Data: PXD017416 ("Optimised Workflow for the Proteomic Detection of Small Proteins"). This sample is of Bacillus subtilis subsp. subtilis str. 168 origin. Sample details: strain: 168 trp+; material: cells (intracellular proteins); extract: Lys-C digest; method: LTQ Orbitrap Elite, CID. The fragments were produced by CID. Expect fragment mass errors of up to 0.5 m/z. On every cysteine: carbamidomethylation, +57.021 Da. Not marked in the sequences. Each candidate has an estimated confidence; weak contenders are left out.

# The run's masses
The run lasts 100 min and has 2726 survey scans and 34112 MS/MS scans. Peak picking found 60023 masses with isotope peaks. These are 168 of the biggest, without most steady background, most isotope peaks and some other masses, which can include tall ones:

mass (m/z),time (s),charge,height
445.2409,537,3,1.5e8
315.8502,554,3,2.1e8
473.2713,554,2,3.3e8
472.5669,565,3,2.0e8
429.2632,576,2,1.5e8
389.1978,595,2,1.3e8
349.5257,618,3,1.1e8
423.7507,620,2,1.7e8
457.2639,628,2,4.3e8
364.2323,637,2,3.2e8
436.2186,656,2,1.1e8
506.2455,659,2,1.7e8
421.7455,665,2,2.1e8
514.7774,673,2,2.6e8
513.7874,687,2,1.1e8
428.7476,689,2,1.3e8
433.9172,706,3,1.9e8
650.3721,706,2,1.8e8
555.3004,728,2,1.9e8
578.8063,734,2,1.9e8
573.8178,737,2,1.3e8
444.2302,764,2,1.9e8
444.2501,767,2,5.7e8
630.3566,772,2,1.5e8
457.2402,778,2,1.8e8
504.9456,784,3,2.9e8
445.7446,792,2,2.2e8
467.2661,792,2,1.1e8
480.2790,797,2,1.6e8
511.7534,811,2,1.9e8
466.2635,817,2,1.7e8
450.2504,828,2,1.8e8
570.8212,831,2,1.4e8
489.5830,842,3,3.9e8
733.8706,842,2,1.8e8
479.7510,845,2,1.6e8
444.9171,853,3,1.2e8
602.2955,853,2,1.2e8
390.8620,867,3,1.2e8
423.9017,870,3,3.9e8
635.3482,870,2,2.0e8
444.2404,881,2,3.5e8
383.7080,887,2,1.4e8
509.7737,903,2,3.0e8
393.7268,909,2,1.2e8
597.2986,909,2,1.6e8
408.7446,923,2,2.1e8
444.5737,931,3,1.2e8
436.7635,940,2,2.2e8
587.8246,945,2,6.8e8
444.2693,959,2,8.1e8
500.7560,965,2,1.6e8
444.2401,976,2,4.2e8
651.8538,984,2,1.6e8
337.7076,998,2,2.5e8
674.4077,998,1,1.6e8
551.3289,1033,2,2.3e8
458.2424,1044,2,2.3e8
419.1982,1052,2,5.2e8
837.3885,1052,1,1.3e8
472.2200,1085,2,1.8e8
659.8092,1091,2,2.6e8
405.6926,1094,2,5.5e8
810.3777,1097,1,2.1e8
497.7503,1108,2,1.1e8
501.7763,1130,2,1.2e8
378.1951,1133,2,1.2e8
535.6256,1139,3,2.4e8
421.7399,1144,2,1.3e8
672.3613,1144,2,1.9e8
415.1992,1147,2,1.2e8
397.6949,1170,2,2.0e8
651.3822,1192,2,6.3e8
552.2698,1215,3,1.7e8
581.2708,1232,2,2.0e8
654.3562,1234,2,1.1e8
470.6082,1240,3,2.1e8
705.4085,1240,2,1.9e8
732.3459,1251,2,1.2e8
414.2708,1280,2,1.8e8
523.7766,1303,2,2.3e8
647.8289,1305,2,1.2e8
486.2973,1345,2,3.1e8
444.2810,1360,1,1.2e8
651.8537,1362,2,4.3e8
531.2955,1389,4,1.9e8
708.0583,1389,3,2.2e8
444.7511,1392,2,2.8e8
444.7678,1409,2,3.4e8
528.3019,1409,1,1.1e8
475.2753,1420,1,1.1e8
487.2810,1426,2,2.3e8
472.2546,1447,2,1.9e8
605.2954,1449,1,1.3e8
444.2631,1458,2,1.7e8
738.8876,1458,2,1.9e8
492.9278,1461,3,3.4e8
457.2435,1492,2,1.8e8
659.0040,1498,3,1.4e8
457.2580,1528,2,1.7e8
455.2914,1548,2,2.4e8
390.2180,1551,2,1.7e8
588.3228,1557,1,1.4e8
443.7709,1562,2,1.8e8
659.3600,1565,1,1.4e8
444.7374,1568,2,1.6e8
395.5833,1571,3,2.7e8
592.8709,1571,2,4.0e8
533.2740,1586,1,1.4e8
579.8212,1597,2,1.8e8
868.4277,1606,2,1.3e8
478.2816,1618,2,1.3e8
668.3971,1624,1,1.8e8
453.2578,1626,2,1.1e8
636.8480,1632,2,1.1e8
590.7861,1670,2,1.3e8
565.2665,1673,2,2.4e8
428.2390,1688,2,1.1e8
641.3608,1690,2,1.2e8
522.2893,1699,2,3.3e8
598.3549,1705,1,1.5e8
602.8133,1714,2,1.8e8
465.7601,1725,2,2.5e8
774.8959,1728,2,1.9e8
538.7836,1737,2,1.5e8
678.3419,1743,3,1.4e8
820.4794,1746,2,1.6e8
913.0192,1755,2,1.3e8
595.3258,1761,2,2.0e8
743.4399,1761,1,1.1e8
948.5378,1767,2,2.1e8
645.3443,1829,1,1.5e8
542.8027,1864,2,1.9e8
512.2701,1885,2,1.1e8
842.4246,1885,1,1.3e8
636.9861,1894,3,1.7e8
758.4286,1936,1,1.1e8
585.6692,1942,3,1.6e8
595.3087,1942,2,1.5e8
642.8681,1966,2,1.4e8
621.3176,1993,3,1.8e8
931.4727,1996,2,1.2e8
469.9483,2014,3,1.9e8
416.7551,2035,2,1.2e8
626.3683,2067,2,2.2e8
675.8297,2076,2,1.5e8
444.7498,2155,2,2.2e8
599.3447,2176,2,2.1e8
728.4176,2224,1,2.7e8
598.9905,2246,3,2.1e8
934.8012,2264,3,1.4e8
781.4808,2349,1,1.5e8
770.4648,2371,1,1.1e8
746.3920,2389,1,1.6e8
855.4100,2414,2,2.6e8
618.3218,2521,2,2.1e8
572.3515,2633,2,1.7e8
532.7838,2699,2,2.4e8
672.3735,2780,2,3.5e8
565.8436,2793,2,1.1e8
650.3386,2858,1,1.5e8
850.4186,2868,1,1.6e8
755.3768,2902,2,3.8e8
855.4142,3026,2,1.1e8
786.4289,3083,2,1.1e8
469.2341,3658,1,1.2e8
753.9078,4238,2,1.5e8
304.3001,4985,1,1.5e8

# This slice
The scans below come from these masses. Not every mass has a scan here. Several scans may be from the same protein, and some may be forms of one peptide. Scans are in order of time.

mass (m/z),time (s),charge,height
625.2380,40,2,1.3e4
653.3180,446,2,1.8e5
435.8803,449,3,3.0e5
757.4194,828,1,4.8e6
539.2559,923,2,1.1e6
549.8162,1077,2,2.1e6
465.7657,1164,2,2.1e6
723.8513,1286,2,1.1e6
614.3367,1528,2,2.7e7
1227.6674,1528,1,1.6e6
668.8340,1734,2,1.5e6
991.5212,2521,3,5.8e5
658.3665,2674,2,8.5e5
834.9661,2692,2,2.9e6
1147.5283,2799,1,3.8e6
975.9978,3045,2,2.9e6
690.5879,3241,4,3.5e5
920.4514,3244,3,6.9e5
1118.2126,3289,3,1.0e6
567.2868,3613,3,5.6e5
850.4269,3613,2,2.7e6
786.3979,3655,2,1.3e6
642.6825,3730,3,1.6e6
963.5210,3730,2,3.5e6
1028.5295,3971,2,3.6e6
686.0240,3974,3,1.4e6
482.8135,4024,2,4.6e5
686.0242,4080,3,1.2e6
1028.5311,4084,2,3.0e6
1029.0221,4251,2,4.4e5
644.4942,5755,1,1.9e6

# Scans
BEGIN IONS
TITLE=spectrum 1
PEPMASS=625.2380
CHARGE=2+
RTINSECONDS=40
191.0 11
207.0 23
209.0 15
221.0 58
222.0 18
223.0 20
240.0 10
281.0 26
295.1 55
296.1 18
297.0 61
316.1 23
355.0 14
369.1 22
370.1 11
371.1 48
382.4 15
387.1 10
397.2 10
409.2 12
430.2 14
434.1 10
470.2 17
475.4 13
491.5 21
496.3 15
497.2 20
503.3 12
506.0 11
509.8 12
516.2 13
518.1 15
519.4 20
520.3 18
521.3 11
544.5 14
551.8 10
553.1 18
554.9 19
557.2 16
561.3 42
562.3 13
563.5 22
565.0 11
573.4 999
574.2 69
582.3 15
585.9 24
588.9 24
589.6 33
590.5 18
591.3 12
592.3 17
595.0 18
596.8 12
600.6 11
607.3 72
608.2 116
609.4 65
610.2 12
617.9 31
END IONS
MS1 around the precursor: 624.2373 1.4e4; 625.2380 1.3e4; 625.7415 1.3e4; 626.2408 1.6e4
What each peak is: no assignments
Likeliest peptide: no confident match

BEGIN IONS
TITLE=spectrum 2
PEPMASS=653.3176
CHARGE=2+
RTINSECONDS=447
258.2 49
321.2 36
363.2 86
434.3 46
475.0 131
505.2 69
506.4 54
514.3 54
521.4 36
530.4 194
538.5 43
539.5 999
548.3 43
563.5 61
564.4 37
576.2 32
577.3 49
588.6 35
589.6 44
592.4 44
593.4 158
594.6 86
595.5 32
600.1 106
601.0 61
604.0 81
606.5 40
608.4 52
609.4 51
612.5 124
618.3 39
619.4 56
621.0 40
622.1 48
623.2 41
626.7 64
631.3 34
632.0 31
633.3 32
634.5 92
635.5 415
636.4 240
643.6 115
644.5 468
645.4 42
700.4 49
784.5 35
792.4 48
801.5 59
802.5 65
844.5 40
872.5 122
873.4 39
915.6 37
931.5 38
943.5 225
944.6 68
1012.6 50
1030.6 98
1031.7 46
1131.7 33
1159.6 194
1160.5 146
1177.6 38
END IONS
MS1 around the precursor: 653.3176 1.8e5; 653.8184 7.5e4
What each peak is:
y_3 +SEK: 363.2
y_4 +A: 434.3
y_5 +A: 505.2
y_8 +EGT: 792.4
y_9++ +R: 475.0
y_10++ +E: 539.5
y_11++ +E: 604.0
b_4: 514.3
b_6 +EG: 700.4
b_7 +T: 801.5
b_8 +A: 872.5
b_9 +A: 943.5
b_10 +S: 1030.6
b_11 +E: 1159.6
y_2-H2O: 258.2
y_9-NH3: 931.5
y_10-H2O++: 530.4
b_7-NH3: 784.5
b_10-H2O: 1012.6
precursor-H2O++: 644.5
b_8 iso1: 873.4
b_9 iso1: 944.6
b_10 iso1: 1031.7
b_11 iso1: 1160.5
Likeliest peptide: VEEREGTAASEK
Conf.: firm, 99%
Protein: 2,3-diketo-5-methylthiopentyl-1-phosphate enolase (mtnW, O31666)

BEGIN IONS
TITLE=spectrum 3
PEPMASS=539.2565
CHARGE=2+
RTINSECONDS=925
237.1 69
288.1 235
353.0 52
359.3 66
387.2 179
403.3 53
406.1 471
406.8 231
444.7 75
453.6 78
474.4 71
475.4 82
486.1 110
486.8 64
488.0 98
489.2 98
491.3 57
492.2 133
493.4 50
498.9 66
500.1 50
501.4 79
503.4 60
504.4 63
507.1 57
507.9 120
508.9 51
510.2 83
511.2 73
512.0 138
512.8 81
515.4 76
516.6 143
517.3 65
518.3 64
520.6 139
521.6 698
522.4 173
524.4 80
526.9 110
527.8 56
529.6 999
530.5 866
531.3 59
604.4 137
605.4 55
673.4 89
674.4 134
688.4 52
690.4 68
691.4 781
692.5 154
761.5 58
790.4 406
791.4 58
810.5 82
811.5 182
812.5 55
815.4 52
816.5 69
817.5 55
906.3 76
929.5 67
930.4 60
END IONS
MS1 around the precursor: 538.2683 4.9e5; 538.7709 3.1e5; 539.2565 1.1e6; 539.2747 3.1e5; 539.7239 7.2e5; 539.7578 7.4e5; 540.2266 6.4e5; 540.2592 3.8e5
What each peak is:
y_5: 604.4
y_6 +S: 691.4
y_7 +V: 790.4
b_3 +TGE: 288.1
b_4 +V: 387.2
y_6-H2O: 673.4
y_6-NH3: 674.4
a_4: 359.3
y_5 iso1: 605.4
y_6 iso1: 692.5
y_7 iso1: 791.4
Likeliest peptide: TGEVSDDNLK
Conf.: fair, 70%
Protein: Transition state regulatory protein AbrB (abrB, P08874), if the peptide is right

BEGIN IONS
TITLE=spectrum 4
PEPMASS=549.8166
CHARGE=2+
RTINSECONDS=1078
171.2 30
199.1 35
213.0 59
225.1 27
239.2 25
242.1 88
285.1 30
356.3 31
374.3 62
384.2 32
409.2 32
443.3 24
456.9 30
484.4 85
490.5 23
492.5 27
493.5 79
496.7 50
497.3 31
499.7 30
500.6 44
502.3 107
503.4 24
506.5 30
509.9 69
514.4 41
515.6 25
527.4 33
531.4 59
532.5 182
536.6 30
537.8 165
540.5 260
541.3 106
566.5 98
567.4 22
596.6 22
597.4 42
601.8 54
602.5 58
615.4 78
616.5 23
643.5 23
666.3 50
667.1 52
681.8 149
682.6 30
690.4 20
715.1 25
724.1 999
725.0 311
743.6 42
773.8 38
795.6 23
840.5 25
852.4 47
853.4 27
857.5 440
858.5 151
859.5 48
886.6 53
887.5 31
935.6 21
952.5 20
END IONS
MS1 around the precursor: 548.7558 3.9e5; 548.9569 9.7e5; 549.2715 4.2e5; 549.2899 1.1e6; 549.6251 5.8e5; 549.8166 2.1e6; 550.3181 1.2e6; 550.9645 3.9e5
What each peak is:
y_3 +NLK: 374.3
y_4 +Q: 502.3
y_5 +L: 615.4
y_7 +NQ: 857.5
b_2 +IQ: 242.1
b_5 +NQL: 597.4
b_8 +QNL: 952.5
y_7-NH3: 840.5
b_2-NH3: 225.1
b_8-NH3: 935.6
y_4 iso1: 503.4
y_5 iso1: 616.5
y_7 iso1: 858.5
Likeliest peptide: IQNQLQNLK
Conf.: firm, 99%
Protein: Transition state regulatory protein AbrB (abrB, P08874)

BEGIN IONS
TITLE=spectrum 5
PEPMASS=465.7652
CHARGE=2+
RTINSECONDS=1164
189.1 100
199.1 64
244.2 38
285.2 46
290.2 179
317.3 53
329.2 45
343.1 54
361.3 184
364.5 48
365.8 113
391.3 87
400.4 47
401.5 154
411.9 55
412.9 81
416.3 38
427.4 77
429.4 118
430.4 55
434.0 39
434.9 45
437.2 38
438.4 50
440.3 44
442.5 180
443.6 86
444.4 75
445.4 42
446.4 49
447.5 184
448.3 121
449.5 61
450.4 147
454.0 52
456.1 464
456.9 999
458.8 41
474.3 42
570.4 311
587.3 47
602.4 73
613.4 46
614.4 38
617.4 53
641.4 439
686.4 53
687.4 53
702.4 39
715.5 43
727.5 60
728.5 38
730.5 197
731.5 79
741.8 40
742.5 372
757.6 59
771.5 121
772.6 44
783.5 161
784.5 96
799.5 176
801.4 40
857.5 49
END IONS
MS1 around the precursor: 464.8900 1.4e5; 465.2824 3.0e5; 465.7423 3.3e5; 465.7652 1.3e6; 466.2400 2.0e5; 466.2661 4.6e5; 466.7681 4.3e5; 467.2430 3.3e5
What each peak is:
y_2 +GL: 189.1
y_3 +T: 290.2
y_4 +A: 361.3
y_5 +I: 474.3
y_6 +Q: 602.4
b_3 +KAE: 329.2
b_5 +QI: 570.4
b_6 +A: 641.4
b_7 +T: 742.5
b_8 +G: 799.5
b_4-NH3: 440.3
a_6: 613.4
a_8: 771.5
precursor-H2O++: 456.9
Likeliest peptide: KAEQIATGL
Conf.: firm, 99%
Protein: 2,3-diketo-5-methylthiopentyl-1-phosphate enolase (mtnW, O31666)

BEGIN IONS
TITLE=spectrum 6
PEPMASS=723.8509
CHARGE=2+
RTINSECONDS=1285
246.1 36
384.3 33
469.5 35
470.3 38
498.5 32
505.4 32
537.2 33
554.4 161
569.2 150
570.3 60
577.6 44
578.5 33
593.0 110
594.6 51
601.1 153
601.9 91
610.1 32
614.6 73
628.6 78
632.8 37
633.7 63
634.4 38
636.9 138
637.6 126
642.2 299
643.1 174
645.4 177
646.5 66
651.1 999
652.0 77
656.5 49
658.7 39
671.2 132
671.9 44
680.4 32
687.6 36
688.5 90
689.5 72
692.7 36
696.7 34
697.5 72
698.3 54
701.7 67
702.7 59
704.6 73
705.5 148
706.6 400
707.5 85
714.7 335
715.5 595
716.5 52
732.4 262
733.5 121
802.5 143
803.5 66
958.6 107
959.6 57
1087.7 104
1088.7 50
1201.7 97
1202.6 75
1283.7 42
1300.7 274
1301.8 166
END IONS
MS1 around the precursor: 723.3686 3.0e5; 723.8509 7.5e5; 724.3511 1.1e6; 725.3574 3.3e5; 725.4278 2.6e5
What each peak is:
y_2 +VQ: 246.1
y_7: 802.5
b_3 +LNR: 384.3
b_4 +N: 498.5
b_5 +F: 645.4
b_6 +S: 732.4
b_8 +PE: 958.6
b_9 +E: 1087.7
b_10 +N: 1201.7
b_11 +V: 1300.7
b_11++: 651.1
y_6-H2O: 697.5
b_11-NH3: 1283.7
a_4: 470.3
a_6: 704.6
precursor-H2O++: 714.7
b_5 iso1: 646.5
b_6 iso1: 733.5
y_7 iso1: 803.5
b_8 iso1: 959.6
b_9 iso1: 1088.7
b_11 iso1: 1301.8
Likeliest peptide: LNRNFSPEENVQ
Conf.: firm, 99%
Protein: dTTP/UTP pyrophosphatase (maf, Q02169)

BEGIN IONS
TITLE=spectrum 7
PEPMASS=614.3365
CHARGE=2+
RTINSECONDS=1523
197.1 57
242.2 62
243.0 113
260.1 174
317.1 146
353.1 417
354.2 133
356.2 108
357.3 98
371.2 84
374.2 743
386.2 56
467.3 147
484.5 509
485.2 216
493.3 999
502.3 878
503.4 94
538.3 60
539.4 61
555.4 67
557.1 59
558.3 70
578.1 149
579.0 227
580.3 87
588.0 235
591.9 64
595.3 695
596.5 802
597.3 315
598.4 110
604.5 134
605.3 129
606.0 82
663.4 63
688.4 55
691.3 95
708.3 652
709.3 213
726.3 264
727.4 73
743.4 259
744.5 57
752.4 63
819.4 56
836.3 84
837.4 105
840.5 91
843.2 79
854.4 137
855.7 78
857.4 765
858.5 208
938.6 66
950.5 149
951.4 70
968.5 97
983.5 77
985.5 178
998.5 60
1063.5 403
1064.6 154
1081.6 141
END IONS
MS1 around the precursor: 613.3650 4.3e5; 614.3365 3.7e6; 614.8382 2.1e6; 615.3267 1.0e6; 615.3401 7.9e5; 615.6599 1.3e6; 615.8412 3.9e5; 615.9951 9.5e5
Compared with scan 4, this peptide measures about 129.04 Da heavier. The peaks in common include that scan's y_3, y_4 and y_7. Moved by the same mass: scan 4's b_2 to 371.2 (b_3 here), b_5 to 726.3 (b_6 here), b_8 to 1081.6 (b_9 here).
What each peak is:
y_2 +LK: 260.1
y_3 +N: 374.2
y_4 +Q: 502.3
y_6 +QL: 743.4
y_7 +N: 857.4
y_8 +Q: 985.5
y_8++: 493.3
b_2 +EI: 243.0
b_3 +Q: 371.2
b_6 +NQL: 726.3
b_7 +Q: 854.4
b_8 +N: 968.5
b_9 +L: 1081.6
y_2-H2O: 242.2
y_3-H2O: 356.2
b_3-H2O: 353.1
b_4-H2O: 467.3
b_5-H2O: 595.3
b_6-H2O: 708.3
b_7-H2O: 836.3
b_7-NH3: 837.4
b_8-H2O: 950.5
b_9-H2O: 1063.5
y_4 iso1: 503.4
b_6 iso1: 727.4
y_6 iso1: 744.5
y_7 iso1: 858.5
b_9-H2O iso1: 1064.6
Likeliest peptide: EIQNQLQNLK
Conf.: firm, 99%
Protein: Transition state regulatory protein AbrB (abrB, P08874)

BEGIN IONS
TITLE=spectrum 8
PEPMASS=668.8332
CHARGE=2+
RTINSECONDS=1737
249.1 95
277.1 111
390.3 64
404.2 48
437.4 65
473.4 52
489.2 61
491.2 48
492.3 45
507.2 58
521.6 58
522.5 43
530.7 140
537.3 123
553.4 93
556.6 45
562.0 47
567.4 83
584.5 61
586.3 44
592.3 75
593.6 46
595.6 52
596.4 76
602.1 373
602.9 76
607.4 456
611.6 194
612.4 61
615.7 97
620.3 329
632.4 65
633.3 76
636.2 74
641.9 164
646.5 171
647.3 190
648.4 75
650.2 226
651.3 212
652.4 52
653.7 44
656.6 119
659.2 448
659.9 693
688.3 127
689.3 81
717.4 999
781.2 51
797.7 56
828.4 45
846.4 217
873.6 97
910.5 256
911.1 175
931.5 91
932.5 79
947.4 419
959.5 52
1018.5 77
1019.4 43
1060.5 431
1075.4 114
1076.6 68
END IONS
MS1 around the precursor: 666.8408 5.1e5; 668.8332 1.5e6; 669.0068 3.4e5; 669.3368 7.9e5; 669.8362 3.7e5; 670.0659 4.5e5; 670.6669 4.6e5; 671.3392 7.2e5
What each peak is:
y_7: 717.4
y_8 +E: 846.4
y_9 +T: 947.4
y_10 +L: 1060.5
y_10++: 530.7
b_2 +YL: 277.1
b_3 +L: 390.3
b_4 +T: 491.2
y_8-H2O: 828.4
b_4-H2O: 473.4
a_2: 249.1
a_5: 592.3
y_6 or b_5: 620.3
precursor-H2O++: 659.9
Likeliest peptide: YLLTEPGADTEK
Conf.: firm, 99%
Protein: 2,3-diketo-5-methylthiopentyl-1-phosphate enolase (mtnW, O31666)

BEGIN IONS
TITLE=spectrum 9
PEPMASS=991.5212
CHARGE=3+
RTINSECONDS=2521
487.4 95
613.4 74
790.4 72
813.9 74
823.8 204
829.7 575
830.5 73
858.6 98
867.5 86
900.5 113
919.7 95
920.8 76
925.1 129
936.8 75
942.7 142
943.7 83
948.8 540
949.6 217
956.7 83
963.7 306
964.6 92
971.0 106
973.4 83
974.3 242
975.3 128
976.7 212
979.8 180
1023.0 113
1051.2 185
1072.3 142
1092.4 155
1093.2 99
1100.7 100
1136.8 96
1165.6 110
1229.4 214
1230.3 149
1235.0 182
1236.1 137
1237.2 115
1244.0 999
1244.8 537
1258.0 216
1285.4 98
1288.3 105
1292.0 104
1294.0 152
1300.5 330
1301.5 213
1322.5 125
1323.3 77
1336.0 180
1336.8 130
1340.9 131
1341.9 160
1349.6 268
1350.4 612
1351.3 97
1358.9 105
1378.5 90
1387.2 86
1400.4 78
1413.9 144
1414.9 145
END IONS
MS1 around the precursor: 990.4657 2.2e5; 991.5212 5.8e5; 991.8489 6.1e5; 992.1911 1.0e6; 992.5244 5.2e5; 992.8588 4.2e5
What each peak is:
y_4: 487.4
y_7 +STD: 790.4
y_25+++: 948.8
b_19++: 1092.4
b_22++ +STD: 1244.0
b_22+++: 829.7
b_23++ +I: 1300.5
b_24++ +V: 1349.6
b_24-H2O++: 1340.9
Likeliest peptide: EIRTPIFEHTELFARGVGESTDIVQK
Conf.: good, 90%
Protein: Histidine--tRNA ligase (hisS, O32039)

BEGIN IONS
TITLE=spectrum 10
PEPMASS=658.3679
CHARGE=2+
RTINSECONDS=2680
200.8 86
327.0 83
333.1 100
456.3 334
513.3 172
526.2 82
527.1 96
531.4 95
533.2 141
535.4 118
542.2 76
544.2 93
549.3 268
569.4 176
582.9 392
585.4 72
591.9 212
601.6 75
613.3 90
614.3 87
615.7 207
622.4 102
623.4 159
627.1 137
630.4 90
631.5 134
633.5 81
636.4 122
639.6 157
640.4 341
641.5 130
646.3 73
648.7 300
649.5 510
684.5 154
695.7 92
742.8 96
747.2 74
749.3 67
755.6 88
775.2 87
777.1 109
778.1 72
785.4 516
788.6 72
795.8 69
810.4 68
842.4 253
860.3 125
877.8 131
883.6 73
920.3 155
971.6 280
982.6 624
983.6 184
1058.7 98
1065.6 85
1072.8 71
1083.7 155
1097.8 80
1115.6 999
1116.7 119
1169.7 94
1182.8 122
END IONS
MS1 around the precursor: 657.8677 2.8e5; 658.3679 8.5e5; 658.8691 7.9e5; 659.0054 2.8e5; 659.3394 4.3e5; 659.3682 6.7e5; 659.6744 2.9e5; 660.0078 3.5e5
What each peak is:
y_4: 456.3
y_5 +L: 569.4
y_6 +D: 684.5
y_7 +T: 785.4
y_8 +W: 971.6
y_9 +S: 1058.7
y_10 +G: 1115.6
b_5: 531.4
b_7 +TD: 747.2
b_8 +L: 860.3
b_11 +PLV: 1169.7
b_5-H2O: 513.3
b_8-H2O: 842.4
precursor-H2O++: 649.5
y_10 iso1: 1116.7
Likeliest peptide: TVGSWTDLPLVK
Conf.: firm, 99%
Protein: 2,3-diketo-5-methylthiopentyl-1-phosphate enolase (mtnW, O31666)

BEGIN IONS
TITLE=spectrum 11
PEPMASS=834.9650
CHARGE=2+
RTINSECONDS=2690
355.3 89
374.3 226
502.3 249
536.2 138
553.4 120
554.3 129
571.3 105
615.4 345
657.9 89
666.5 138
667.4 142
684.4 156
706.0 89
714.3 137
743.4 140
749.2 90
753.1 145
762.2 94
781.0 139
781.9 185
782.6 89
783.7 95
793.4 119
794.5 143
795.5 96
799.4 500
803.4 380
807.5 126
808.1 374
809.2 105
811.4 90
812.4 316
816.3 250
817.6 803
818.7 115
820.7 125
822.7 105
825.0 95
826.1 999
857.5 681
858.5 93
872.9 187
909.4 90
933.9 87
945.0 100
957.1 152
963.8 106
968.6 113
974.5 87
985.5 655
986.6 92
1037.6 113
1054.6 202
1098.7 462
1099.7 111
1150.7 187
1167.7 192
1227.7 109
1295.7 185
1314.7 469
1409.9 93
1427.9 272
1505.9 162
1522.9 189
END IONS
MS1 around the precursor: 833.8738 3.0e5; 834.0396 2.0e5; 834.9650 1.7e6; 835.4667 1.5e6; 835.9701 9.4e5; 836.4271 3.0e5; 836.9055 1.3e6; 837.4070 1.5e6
Relative to scan 7, the neutral mass is about 441.26 Da heavier. Shared peaks include scan 7's y_3, y_4, y_6, y_7 and y_8. Moved by the same mass: scan 7's b_2 to 684.4 (b_6 here), b_3 to 812.4 (b_7 here), b_6 to 1167.7 (b_10 here), b_7 to 1295.7 (b_11 here), b_8 to 1409.9 (b_12 here).
What each peak is:
y_3 +NLK: 374.3
y_4 +Q: 502.3
y_5 +L: 615.4
y_6 +Q: 743.4
y_7 +N: 857.5
y_8 +Q: 985.5
y_9 +I: 1098.7
y_10 +E: 1227.7
y_11 +S: 1314.7
y_11++: 657.9
y_12 +I: 1427.9
y_12++: 714.3
b_3 +QII: 355.3
b_5 +SE: 571.3
b_6 +I: 684.4
b_7 +Q: 812.4
b_9 +NQ: 1054.6
b_10 +L: 1167.7
b_11 +Q: 1295.7
b_12 +N: 1409.9
b_13 +L: 1522.9
b_5-H2O: 553.4
b_5-NH3: 554.3
b_6-NH3: 667.4
b_7-H2O: 794.5
b_8-NH3: 909.4
b_9-NH3: 1037.6
b_10-NH3: 1150.7
precursor-H2O++: 826.1
y_7 iso1: 858.5
y_8 iso1: 986.6
y_9 iso1: 1099.7
Likeliest peptide: QIISEIQNQLQNLK
Conf.: firm, 99%
Protein: Transition state regulatory protein AbrB (abrB, P08874)

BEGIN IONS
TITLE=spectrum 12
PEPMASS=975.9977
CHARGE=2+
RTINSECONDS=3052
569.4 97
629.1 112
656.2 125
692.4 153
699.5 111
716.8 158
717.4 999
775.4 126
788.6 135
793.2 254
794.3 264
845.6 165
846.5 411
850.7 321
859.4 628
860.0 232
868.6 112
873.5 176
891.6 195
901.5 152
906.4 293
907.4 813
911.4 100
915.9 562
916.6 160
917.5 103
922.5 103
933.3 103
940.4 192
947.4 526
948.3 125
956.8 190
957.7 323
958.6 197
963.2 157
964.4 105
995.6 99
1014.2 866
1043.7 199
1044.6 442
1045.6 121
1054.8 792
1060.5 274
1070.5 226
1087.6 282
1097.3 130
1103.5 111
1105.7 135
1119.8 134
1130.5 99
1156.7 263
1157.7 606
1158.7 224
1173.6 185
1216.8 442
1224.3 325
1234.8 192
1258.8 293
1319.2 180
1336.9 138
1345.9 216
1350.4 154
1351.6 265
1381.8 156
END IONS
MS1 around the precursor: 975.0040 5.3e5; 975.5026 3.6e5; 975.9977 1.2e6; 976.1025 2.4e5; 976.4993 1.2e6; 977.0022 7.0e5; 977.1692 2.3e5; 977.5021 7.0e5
Compared with scan 8, this peptide measures about 614.33 Da heavier. Recurring here: that scan's y_7, y_8, y_9 and y_10. Moved by the same mass: scan 8's b_2 to 891.6 (b_8 here), b_4 to 1105.7 (b_10 here).
What each peak is:
y_7: 717.4
y_8 +E: 846.5
y_9 +T: 947.4
y_10 +L: 1060.5
y_11 +L: 1173.6
y_12 +Y: 1336.9
b_8: 891.6
b_10 +LT: 1105.7
b_11 +E: 1234.8
b_8-H2O: 873.5
b_10-H2O: 1087.6
y_9 iso1: 948.3
Likeliest peptide: SELLATYLLTEPGADTEK
Conf.: good, 90%
Protein: 2,3-diketo-5-methylthiopentyl-1-phosphate enolase (mtnW, O31666)

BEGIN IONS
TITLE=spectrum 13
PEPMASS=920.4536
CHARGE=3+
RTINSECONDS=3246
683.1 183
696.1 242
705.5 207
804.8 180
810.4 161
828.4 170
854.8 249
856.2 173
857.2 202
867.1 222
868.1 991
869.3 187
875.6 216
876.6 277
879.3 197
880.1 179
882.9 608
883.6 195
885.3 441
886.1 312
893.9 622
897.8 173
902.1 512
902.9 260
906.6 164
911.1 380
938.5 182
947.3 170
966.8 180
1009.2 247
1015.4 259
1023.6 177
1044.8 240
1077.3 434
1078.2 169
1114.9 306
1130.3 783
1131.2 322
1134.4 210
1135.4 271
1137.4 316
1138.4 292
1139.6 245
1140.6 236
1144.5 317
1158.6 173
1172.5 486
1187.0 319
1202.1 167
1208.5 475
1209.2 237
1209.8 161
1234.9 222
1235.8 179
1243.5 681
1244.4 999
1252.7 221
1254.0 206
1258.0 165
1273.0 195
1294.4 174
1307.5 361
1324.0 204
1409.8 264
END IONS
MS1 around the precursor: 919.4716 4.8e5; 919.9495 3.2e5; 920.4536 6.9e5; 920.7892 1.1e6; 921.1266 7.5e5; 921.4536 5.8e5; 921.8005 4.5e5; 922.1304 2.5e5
What each peak is:
y_11++: 696.1
y_17++: 1077.3
y_18++ +D: 1134.4
y_19++ +F: 1208.5
y_21++ +CA: 1324.0
b_18++: 1130.3
b_19++ +L: 1187.0
b_21++ +IQ: 1307.5
y_14++ or y_21+++: 882.9
y_20++ or b_20++: 1243.5
Likeliest peptide: LCAFDFIEEEDRLDRYADLIQK
Conf.: good, 90%
Protein: Surfactin synthase subunit 3 (srfAC, Q08787)

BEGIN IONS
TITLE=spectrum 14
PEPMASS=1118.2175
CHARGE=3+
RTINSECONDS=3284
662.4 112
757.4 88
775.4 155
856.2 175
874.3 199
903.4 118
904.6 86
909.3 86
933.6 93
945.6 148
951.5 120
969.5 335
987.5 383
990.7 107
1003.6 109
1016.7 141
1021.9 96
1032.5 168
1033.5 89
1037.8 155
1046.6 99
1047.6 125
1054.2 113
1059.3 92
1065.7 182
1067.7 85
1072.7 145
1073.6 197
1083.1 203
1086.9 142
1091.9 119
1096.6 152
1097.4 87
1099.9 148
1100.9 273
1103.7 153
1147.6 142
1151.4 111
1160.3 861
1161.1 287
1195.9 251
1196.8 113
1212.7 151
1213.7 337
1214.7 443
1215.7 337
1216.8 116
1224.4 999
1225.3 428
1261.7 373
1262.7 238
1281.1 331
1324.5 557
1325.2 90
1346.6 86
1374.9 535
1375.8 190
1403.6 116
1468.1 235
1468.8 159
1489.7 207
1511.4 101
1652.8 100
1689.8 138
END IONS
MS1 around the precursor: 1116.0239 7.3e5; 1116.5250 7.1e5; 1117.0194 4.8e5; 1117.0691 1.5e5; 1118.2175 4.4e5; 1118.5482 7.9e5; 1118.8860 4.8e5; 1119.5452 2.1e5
What each peak is:
y_6: 662.4
y_8 +QL: 903.4
y_9 +E: 1032.5
y_10 +D: 1147.6
y_11 +N: 1261.7
y_13 +DI: 1489.7
y_14 +Y: 1652.8
y_20++: 1160.3
y_21++ +A: 1195.9
y_22++ +G: 1224.4
y_23++ +L: 1281.1
y_24++ +S: 1324.5
y_26++ +WT: 1468.1
b_19++: 1046.6
b_24++: 1346.6
b_25++ +D: 1403.6
y_7-H2O: 757.4
b_9-H2O: 945.6
b_10-H2O: 1016.7
y_7 or b_7-H2O: 775.4
b_20++ or a_11: 1103.7
y_25++ or y_12: 1374.9
y_8 iso1: 904.6
y_9 iso1: 1033.5
y_11 iso1: 1262.7
Likeliest peptide: LSAFWTSLGAPNRLADYDINDEQLDTIADK
Conf.: firm, 99%
Protein: Probable NADH-dependent butanol dehydrogenase 1 (yugJ, O05239)

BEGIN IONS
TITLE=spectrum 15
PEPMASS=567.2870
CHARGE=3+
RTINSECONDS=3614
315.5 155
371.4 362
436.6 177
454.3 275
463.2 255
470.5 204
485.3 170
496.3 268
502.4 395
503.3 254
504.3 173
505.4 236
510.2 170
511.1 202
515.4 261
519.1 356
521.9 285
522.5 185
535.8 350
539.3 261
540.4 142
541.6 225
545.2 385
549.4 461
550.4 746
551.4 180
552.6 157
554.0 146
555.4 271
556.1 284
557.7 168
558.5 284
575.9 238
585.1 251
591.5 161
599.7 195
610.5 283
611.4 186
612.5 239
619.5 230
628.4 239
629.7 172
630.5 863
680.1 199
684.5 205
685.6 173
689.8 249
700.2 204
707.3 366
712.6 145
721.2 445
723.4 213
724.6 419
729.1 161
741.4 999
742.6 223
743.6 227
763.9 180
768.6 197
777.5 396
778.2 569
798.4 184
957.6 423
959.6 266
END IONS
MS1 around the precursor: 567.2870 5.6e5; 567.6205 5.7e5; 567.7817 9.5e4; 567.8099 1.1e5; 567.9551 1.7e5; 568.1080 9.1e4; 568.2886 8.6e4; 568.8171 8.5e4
What each peak is:
y_4: 502.4
y_5 +Q: 630.5
y_6 +I: 743.6
y_8 +SE: 959.6
b_5: 515.4
b_6 +I: 628.4
b_7 +I: 741.4
b_7++: 371.4
b_9 +SE: 957.6
b_10++ +I: 535.8
b_13++ +QNQ: 721.2
b_14++ +L: 777.5
y_4-NH3: 485.3
b_7 iso1: 742.6
Likeliest peptide: EGAEQIISEIQNQLQ
Conf.: good, 90%
Protein: Transition state regulatory protein AbrB (abrB, P08874)

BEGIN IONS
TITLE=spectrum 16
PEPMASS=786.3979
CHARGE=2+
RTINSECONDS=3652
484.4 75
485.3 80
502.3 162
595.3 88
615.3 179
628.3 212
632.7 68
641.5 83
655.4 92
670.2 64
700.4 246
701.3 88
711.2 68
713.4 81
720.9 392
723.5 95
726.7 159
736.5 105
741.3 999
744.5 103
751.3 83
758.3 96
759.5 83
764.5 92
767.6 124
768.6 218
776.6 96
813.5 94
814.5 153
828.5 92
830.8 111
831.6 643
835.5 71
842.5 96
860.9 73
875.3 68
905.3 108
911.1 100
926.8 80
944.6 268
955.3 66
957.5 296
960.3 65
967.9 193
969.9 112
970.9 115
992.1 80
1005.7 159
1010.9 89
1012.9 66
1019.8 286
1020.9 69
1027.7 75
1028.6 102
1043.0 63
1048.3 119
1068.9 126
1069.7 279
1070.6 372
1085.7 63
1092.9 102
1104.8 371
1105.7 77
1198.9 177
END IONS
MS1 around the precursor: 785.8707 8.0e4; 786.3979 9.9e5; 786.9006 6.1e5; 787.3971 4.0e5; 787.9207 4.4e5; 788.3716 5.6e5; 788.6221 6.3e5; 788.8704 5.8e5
Against scan 15, the neutral mass is about 128.06 Da lighter. The peaks in common include that scan's b_6, b_7 and b_9. Moved by the same mass: scan 15's y_5 to 502.3 (y_4 here), y_6 to 615.3 (y_5 here), y_8 to 831.6 (y_7 here).
What each peak is:
y_4: 502.3
y_5 +I: 615.3
y_6 +E: 744.5
y_7 +S: 831.6
y_8 +I: 944.6
b_6: 628.3
b_7 +I: 741.3
b_8 +S: 828.5
b_9 +E: 957.5
b_10 +I: 1070.6
y_4-H2O: 484.4
y_4-NH3: 485.3
y_7-H2O: 813.5
y_7-NH3: 814.5
b_7-H2O: 723.5
Likeliest peptide: EGAEQIISEIQNQL
Conf.: good, 90%
Protein: Transition state regulatory protein AbrB (abrB, P08874)

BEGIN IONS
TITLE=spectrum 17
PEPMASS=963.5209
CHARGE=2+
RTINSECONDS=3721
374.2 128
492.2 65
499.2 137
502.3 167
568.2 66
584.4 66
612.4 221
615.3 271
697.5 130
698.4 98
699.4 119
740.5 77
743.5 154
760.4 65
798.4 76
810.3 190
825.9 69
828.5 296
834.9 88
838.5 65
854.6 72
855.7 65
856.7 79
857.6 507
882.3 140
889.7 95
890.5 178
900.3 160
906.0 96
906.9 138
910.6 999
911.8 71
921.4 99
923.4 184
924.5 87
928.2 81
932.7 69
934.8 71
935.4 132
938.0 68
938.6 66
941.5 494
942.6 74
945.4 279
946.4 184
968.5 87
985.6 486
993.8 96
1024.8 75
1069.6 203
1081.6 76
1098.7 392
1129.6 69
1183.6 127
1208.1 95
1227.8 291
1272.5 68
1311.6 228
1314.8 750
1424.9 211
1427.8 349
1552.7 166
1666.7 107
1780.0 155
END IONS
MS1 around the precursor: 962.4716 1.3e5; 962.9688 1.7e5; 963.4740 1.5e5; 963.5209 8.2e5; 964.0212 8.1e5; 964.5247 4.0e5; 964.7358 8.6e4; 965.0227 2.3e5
Relative to scan 11, the neutral mass is about 257.11 Da heavier. Shared peaks include scan 11's y_5, y_6, y_7, y_8, y_9, y_10, y_11 and y_12. Shifted by that mass: scan 11's b_3 to 612.4 (b_6 here), b_5 to 828.5 (b_8 here), b_6 to 941.5 (b_9 here), b_7 to 1069.6 (b_10 here), b_9 to 1311.6 (b_12 here).
What each peak is:
y_3 +NLK: 374.2
y_4 +Q: 502.3
y_5 +L: 615.3
y_6 +Q: 743.5
y_7 +N: 857.6
y_8 +Q: 985.6
y_9 +I: 1098.7
y_10 +E: 1227.8
y_11 +S: 1314.8
y_12 +I: 1427.8
y_14++ +QI: 834.9
b_5: 499.2
b_6 +I: 612.4
b_7 +S: 699.4
b_8 +E: 828.5
b_9 +I: 941.5
b_10 +Q: 1069.6
b_11 +N: 1183.6
b_12 +Q: 1311.6
b_13 +L: 1424.9
b_14 +Q: 1552.7
b_16 +NL: 1780.0
y_8-NH3: 968.5
y_9-NH3: 1081.6
b_9-H2O: 923.4
a_6: 584.4
b_9 iso1: 942.6
Likeliest peptide: GAEQIISEIQNQLQNLK
Conf.: firm, 99%
Protein: Transition state regulatory protein AbrB (abrB, P08874)

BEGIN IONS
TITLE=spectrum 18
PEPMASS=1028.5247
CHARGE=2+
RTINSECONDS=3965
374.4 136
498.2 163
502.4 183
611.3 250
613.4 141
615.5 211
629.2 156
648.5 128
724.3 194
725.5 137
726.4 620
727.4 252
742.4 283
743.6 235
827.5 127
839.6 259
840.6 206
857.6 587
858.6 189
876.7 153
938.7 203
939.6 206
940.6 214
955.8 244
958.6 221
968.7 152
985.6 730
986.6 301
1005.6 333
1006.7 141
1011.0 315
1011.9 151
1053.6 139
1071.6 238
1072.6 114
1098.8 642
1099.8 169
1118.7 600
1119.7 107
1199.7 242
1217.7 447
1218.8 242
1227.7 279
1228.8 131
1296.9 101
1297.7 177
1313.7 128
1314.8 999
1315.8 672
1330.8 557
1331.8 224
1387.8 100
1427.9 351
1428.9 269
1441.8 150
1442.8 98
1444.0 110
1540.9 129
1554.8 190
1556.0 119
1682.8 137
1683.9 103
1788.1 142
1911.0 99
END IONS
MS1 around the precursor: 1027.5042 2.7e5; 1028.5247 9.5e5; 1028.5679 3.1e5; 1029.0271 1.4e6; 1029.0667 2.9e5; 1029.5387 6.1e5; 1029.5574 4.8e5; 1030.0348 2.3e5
Relative to scan 17, the neutral mass is about 130.01 Da heavier. Recurring here: scan 17's y_5, y_6, y_7, y_8, y_9, y_10, y_11 and y_12. Moved by the same mass: scan 17's b_5 to 629.2 (b_6 here), b_6 to 742.4 (b_7 here), b_8 to 958.6 (b_9 here), b_9 to 1071.6 (b_10 here), b_10 to 1199.7 (b_11 here).
What each peak is:
y_3 +NLK: 374.4
y_4 +Q: 502.4
y_5 +L: 615.5
y_6 +Q: 743.6
y_7 +N: 857.6
y_8 +Q: 985.6
y_9 +I: 1098.8
y_10 +E: 1227.7
y_11 +S: 1314.8
y_12 +I: 1427.9
y_13 +I: 1540.9
b_6: 629.2
b_7 +I: 742.4
b_9 +SE: 958.6
b_10 +I: 1071.6
b_11 +Q: 1199.7
b_12 +N: 1313.7
b_13 +Q: 1441.8
b_14 +L: 1554.8
b_15 +Q: 1682.8
y_6-NH3: 726.4
y_7-H2O: 839.6
y_8-NH3: 968.7
y_11-NH3: 1297.7
b_5-H2O: 498.2
b_6-H2O: 611.3
b_7-H2O: 724.3
b_9-H2O: 940.6
b_10-H2O: 1053.6
y_6-NH3 iso1: 727.4
y_7 iso1: 858.6
y_8 iso1: 986.6
b_10 iso1: 1072.6
y_9 iso1: 1099.8
y_10 iso1: 1228.8
y_11 iso1: 1315.8
y_12 iso1: 1428.9
b_13 iso1: 1442.8
b_14 iso1: 1556.0
b_15 iso1: 1683.9
Likeliest peptide: EGAEQ[Deamidated]IISEIQNQLQNLK
Conf.: good, 90%
Protein: Transition state regulatory protein AbrB (abrB, P08874)

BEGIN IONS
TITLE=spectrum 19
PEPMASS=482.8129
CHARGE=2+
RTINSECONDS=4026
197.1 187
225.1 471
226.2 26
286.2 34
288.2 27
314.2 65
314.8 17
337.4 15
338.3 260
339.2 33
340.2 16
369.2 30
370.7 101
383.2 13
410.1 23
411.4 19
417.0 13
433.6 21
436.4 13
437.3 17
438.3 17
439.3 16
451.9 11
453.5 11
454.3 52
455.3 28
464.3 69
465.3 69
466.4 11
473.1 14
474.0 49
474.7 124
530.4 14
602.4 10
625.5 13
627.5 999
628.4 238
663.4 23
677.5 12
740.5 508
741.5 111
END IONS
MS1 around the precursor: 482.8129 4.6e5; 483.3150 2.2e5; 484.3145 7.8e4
What each peak is:
y_2 +LR: 288.2
y_5 +PIE: 627.5
y_5++: 314.2
y_6 +I: 740.5
y_6++: 370.7
b_2 +[Delta:H(2)C(2)]-VV: 225.1
b_3 +I: 338.3
a_2: 197.1
precursor-H2O++: 474.0
precursor-NH3++: 474.7
y_5 iso1: 628.4
y_6 iso1: 741.5
Likeliest peptide: [Delta:H(2)C(2)]-VVIPIELR
Conf.: fair, 75%
Protein: Transition state regulatory protein AbrB (abrB, P08874), if the peptide is right

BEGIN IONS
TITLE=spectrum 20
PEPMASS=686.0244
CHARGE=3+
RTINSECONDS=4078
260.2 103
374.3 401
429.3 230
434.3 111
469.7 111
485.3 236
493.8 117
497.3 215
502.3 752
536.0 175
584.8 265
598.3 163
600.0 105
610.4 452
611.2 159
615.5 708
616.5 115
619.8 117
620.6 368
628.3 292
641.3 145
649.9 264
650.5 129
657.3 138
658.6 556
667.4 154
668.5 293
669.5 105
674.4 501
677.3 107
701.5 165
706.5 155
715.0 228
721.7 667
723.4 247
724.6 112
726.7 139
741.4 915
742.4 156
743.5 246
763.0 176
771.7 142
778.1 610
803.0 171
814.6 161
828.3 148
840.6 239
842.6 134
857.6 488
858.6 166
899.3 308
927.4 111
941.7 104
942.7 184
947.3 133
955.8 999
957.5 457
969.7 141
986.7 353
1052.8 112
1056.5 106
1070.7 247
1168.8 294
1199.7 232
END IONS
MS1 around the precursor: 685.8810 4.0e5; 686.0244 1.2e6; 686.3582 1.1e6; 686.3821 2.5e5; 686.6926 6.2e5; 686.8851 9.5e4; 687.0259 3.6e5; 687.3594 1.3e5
The same neutral mass as scan 18, at another charge, but 2 min later. A modification may sit on another residue here, which would move the fragments between the two sites. Recurring here: scan 18's b_11, y_3, y_4, y_5, y_6 and y_7.
What each peak is:
y_2 +LK: 260.2
y_3 +N: 374.3
y_4 +Q: 502.3
y_5 +L: 615.5
y_6 +Q: 743.5
y_7 +N: 857.6
y_7++: 429.3
y_8 +Q[Deamidated]: 986.7
y_8++: 493.8
y_11++ +SEI: 658.6
y_12++ +I: 715.0
y_13++ +I: 771.7
b_6: 628.3
b_7 +I: 741.4
b_8 +S: 828.3
b_9 +E: 957.5
b_10 +I: 1070.7
b_10++: 536.0
b_11 +Q[Deamidated]: 1199.7
b_12++ +N: 657.3
b_13++ +Q: 721.7
b_14++ +L: 778.1
b_16++ +QN: 899.3
b_17++ +L: 955.8
y_4-NH3: 485.3
y_7-NH3: 840.6
b_5-H2O: 497.3
b_6-H2O: 610.4
b_7-H2O: 723.4
b_6-H2O iso1: 611.2
y_5 iso1: 616.5
b_7 iso1: 742.4
y_7 iso1: 858.6
Likeliest peptide: EGAEQIISEIQ[Deamidated]NQLQNLK
Conf.: good, 95%
Protein: Transition state regulatory protein AbrB (abrB, P08874)

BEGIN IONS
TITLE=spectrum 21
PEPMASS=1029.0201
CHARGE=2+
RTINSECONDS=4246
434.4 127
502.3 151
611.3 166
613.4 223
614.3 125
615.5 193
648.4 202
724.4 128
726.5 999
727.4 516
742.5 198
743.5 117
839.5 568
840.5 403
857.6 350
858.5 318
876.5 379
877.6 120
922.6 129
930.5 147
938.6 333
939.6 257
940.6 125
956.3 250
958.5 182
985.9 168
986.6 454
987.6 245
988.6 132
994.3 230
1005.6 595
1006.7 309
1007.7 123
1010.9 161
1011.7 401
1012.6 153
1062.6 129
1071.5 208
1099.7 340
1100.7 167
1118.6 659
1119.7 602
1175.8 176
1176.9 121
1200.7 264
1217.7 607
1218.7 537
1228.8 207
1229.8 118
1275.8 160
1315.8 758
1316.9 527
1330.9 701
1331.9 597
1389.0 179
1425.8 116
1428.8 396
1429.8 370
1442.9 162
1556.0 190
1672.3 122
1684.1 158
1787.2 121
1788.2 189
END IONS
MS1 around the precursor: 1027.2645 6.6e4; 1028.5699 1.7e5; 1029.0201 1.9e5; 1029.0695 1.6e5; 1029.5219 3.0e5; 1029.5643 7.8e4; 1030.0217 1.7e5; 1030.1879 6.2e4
Relative to scan 20, the neutral mass is about 0.97 Da heavier. Shared peaks include scan 20's y_4, y_5, y_6, y_7 and y_8.
What each peak is:
y_4: 502.3
y_5 +L: 615.5
y_6 +Q: 743.5
y_7 +N: 857.6
y_8 +Q[Deamidated]: 986.6
y_9 +I: 1099.7
y_10 +E: 1228.8
y_11 +S: 1315.8
y_12 +I: 1428.8
b_7: 742.5
b_9 +SE: 958.5
b_10 +I: 1071.5
b_11 +Q[Deamidated]: 1200.7
b_14 +NQL: 1556.0
y_6-NH3: 726.5
y_7-H2O: 839.5
b_6-H2O: 611.3
b_7-H2O: 724.4
b_13-NH3: 1425.8
a_9: 930.5
y_6-NH3 iso1: 727.4
y_8 iso1: 987.6
y_9 iso1: 1100.7
y_10 iso1: 1229.8
y_11 iso1: 1316.9
y_12 iso1: 1429.8
Likeliest peptide: EGAEQ[Deamidated]IISEIQ[Deamidated]NQLQNLK
Conf.: good, 90%
Protein: Transition state regulatory protein AbrB (abrB, P08874)

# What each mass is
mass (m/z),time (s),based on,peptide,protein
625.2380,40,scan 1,not assigned,-
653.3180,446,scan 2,VEEREGTAASEK,mtnW
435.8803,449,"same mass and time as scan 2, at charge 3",VEEREGTAASEK,mtnW
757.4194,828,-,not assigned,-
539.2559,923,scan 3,TGEVSDDNLK (uncertain),"abrB, if the peptide is right"
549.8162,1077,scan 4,IQNQLQNLK,abrB
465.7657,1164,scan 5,KAEQIATGL,mtnW
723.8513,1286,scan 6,LNRNFSPEENVQ,maf
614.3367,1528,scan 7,EIQNQLQNLK,abrB
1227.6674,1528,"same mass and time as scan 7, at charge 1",EIQNQLQNLK,abrB
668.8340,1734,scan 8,YLLTEPGADTEK,mtnW
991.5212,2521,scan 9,EIRTPIFEHTELFARGVGESTDIVQK,hisS
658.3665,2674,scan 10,TVGSWTDLPLVK,mtnW
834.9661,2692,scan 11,QIISEIQNQLQNLK,abrB
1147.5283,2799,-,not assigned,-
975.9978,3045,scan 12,SELLATYLLTEPGADTEK,mtnW
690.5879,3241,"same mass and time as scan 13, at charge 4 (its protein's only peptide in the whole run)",LCAFDFIEEEDRLDRYADLIQK,srfAC (rests on one peptide)
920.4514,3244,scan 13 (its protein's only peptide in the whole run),LCAFDFIEEEDRLDRYADLIQK,srfAC (rests on one peptide)
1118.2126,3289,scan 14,LSAFWTSLGAPNRLADYDINDEQLDTIADK,yugJ
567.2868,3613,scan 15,EGAEQIISEIQNQLQ,abrB
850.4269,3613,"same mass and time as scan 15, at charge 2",EGAEQIISEIQNQLQ,abrB
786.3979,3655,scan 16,EGAEQIISEIQNQL,abrB
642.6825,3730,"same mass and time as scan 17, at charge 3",GAEQIISEIQNQLQNLK,abrB
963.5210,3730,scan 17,GAEQIISEIQNQLQNLK,abrB
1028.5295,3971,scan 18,EGAEQ[Deamidated]IISEIQNQLQNLK,abrB
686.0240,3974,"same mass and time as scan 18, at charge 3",EGAEQ[Deamidated]IISEIQNQLQNLK,abrB
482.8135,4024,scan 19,[Delta:H(2)C(2)]-VVIPIELR (uncertain),"abrB, if the peptide is right"
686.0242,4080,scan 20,EGAEQIISEIQ[Deamidated]NQLQNLK,abrB
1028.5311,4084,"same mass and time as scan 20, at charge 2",EGAEQIISEIQ[Deamidated]NQLQNLK,abrB
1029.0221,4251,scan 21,EGAEQ[Deamidated]IISEIQ[Deamidated]NQLQNLK,abrB
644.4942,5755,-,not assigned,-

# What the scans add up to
- Scans 2, 5, 8, 10 and 12: 5 peptides of 2,3-diketo-5-methylthiopentyl-1-phosphate enolase (mtnW, O31666). These scans cover residues 2-40 and 54-65 of its 405 residues.
- Scans 4, 7, 11, 15, 16, 17, 18, 20 and 21: 7 peptides of Transition state regulatory protein AbrB (abrB, P08874). These scans cover residues 79-96 of its 96 residues. Scans 3 and 19 may belong here too.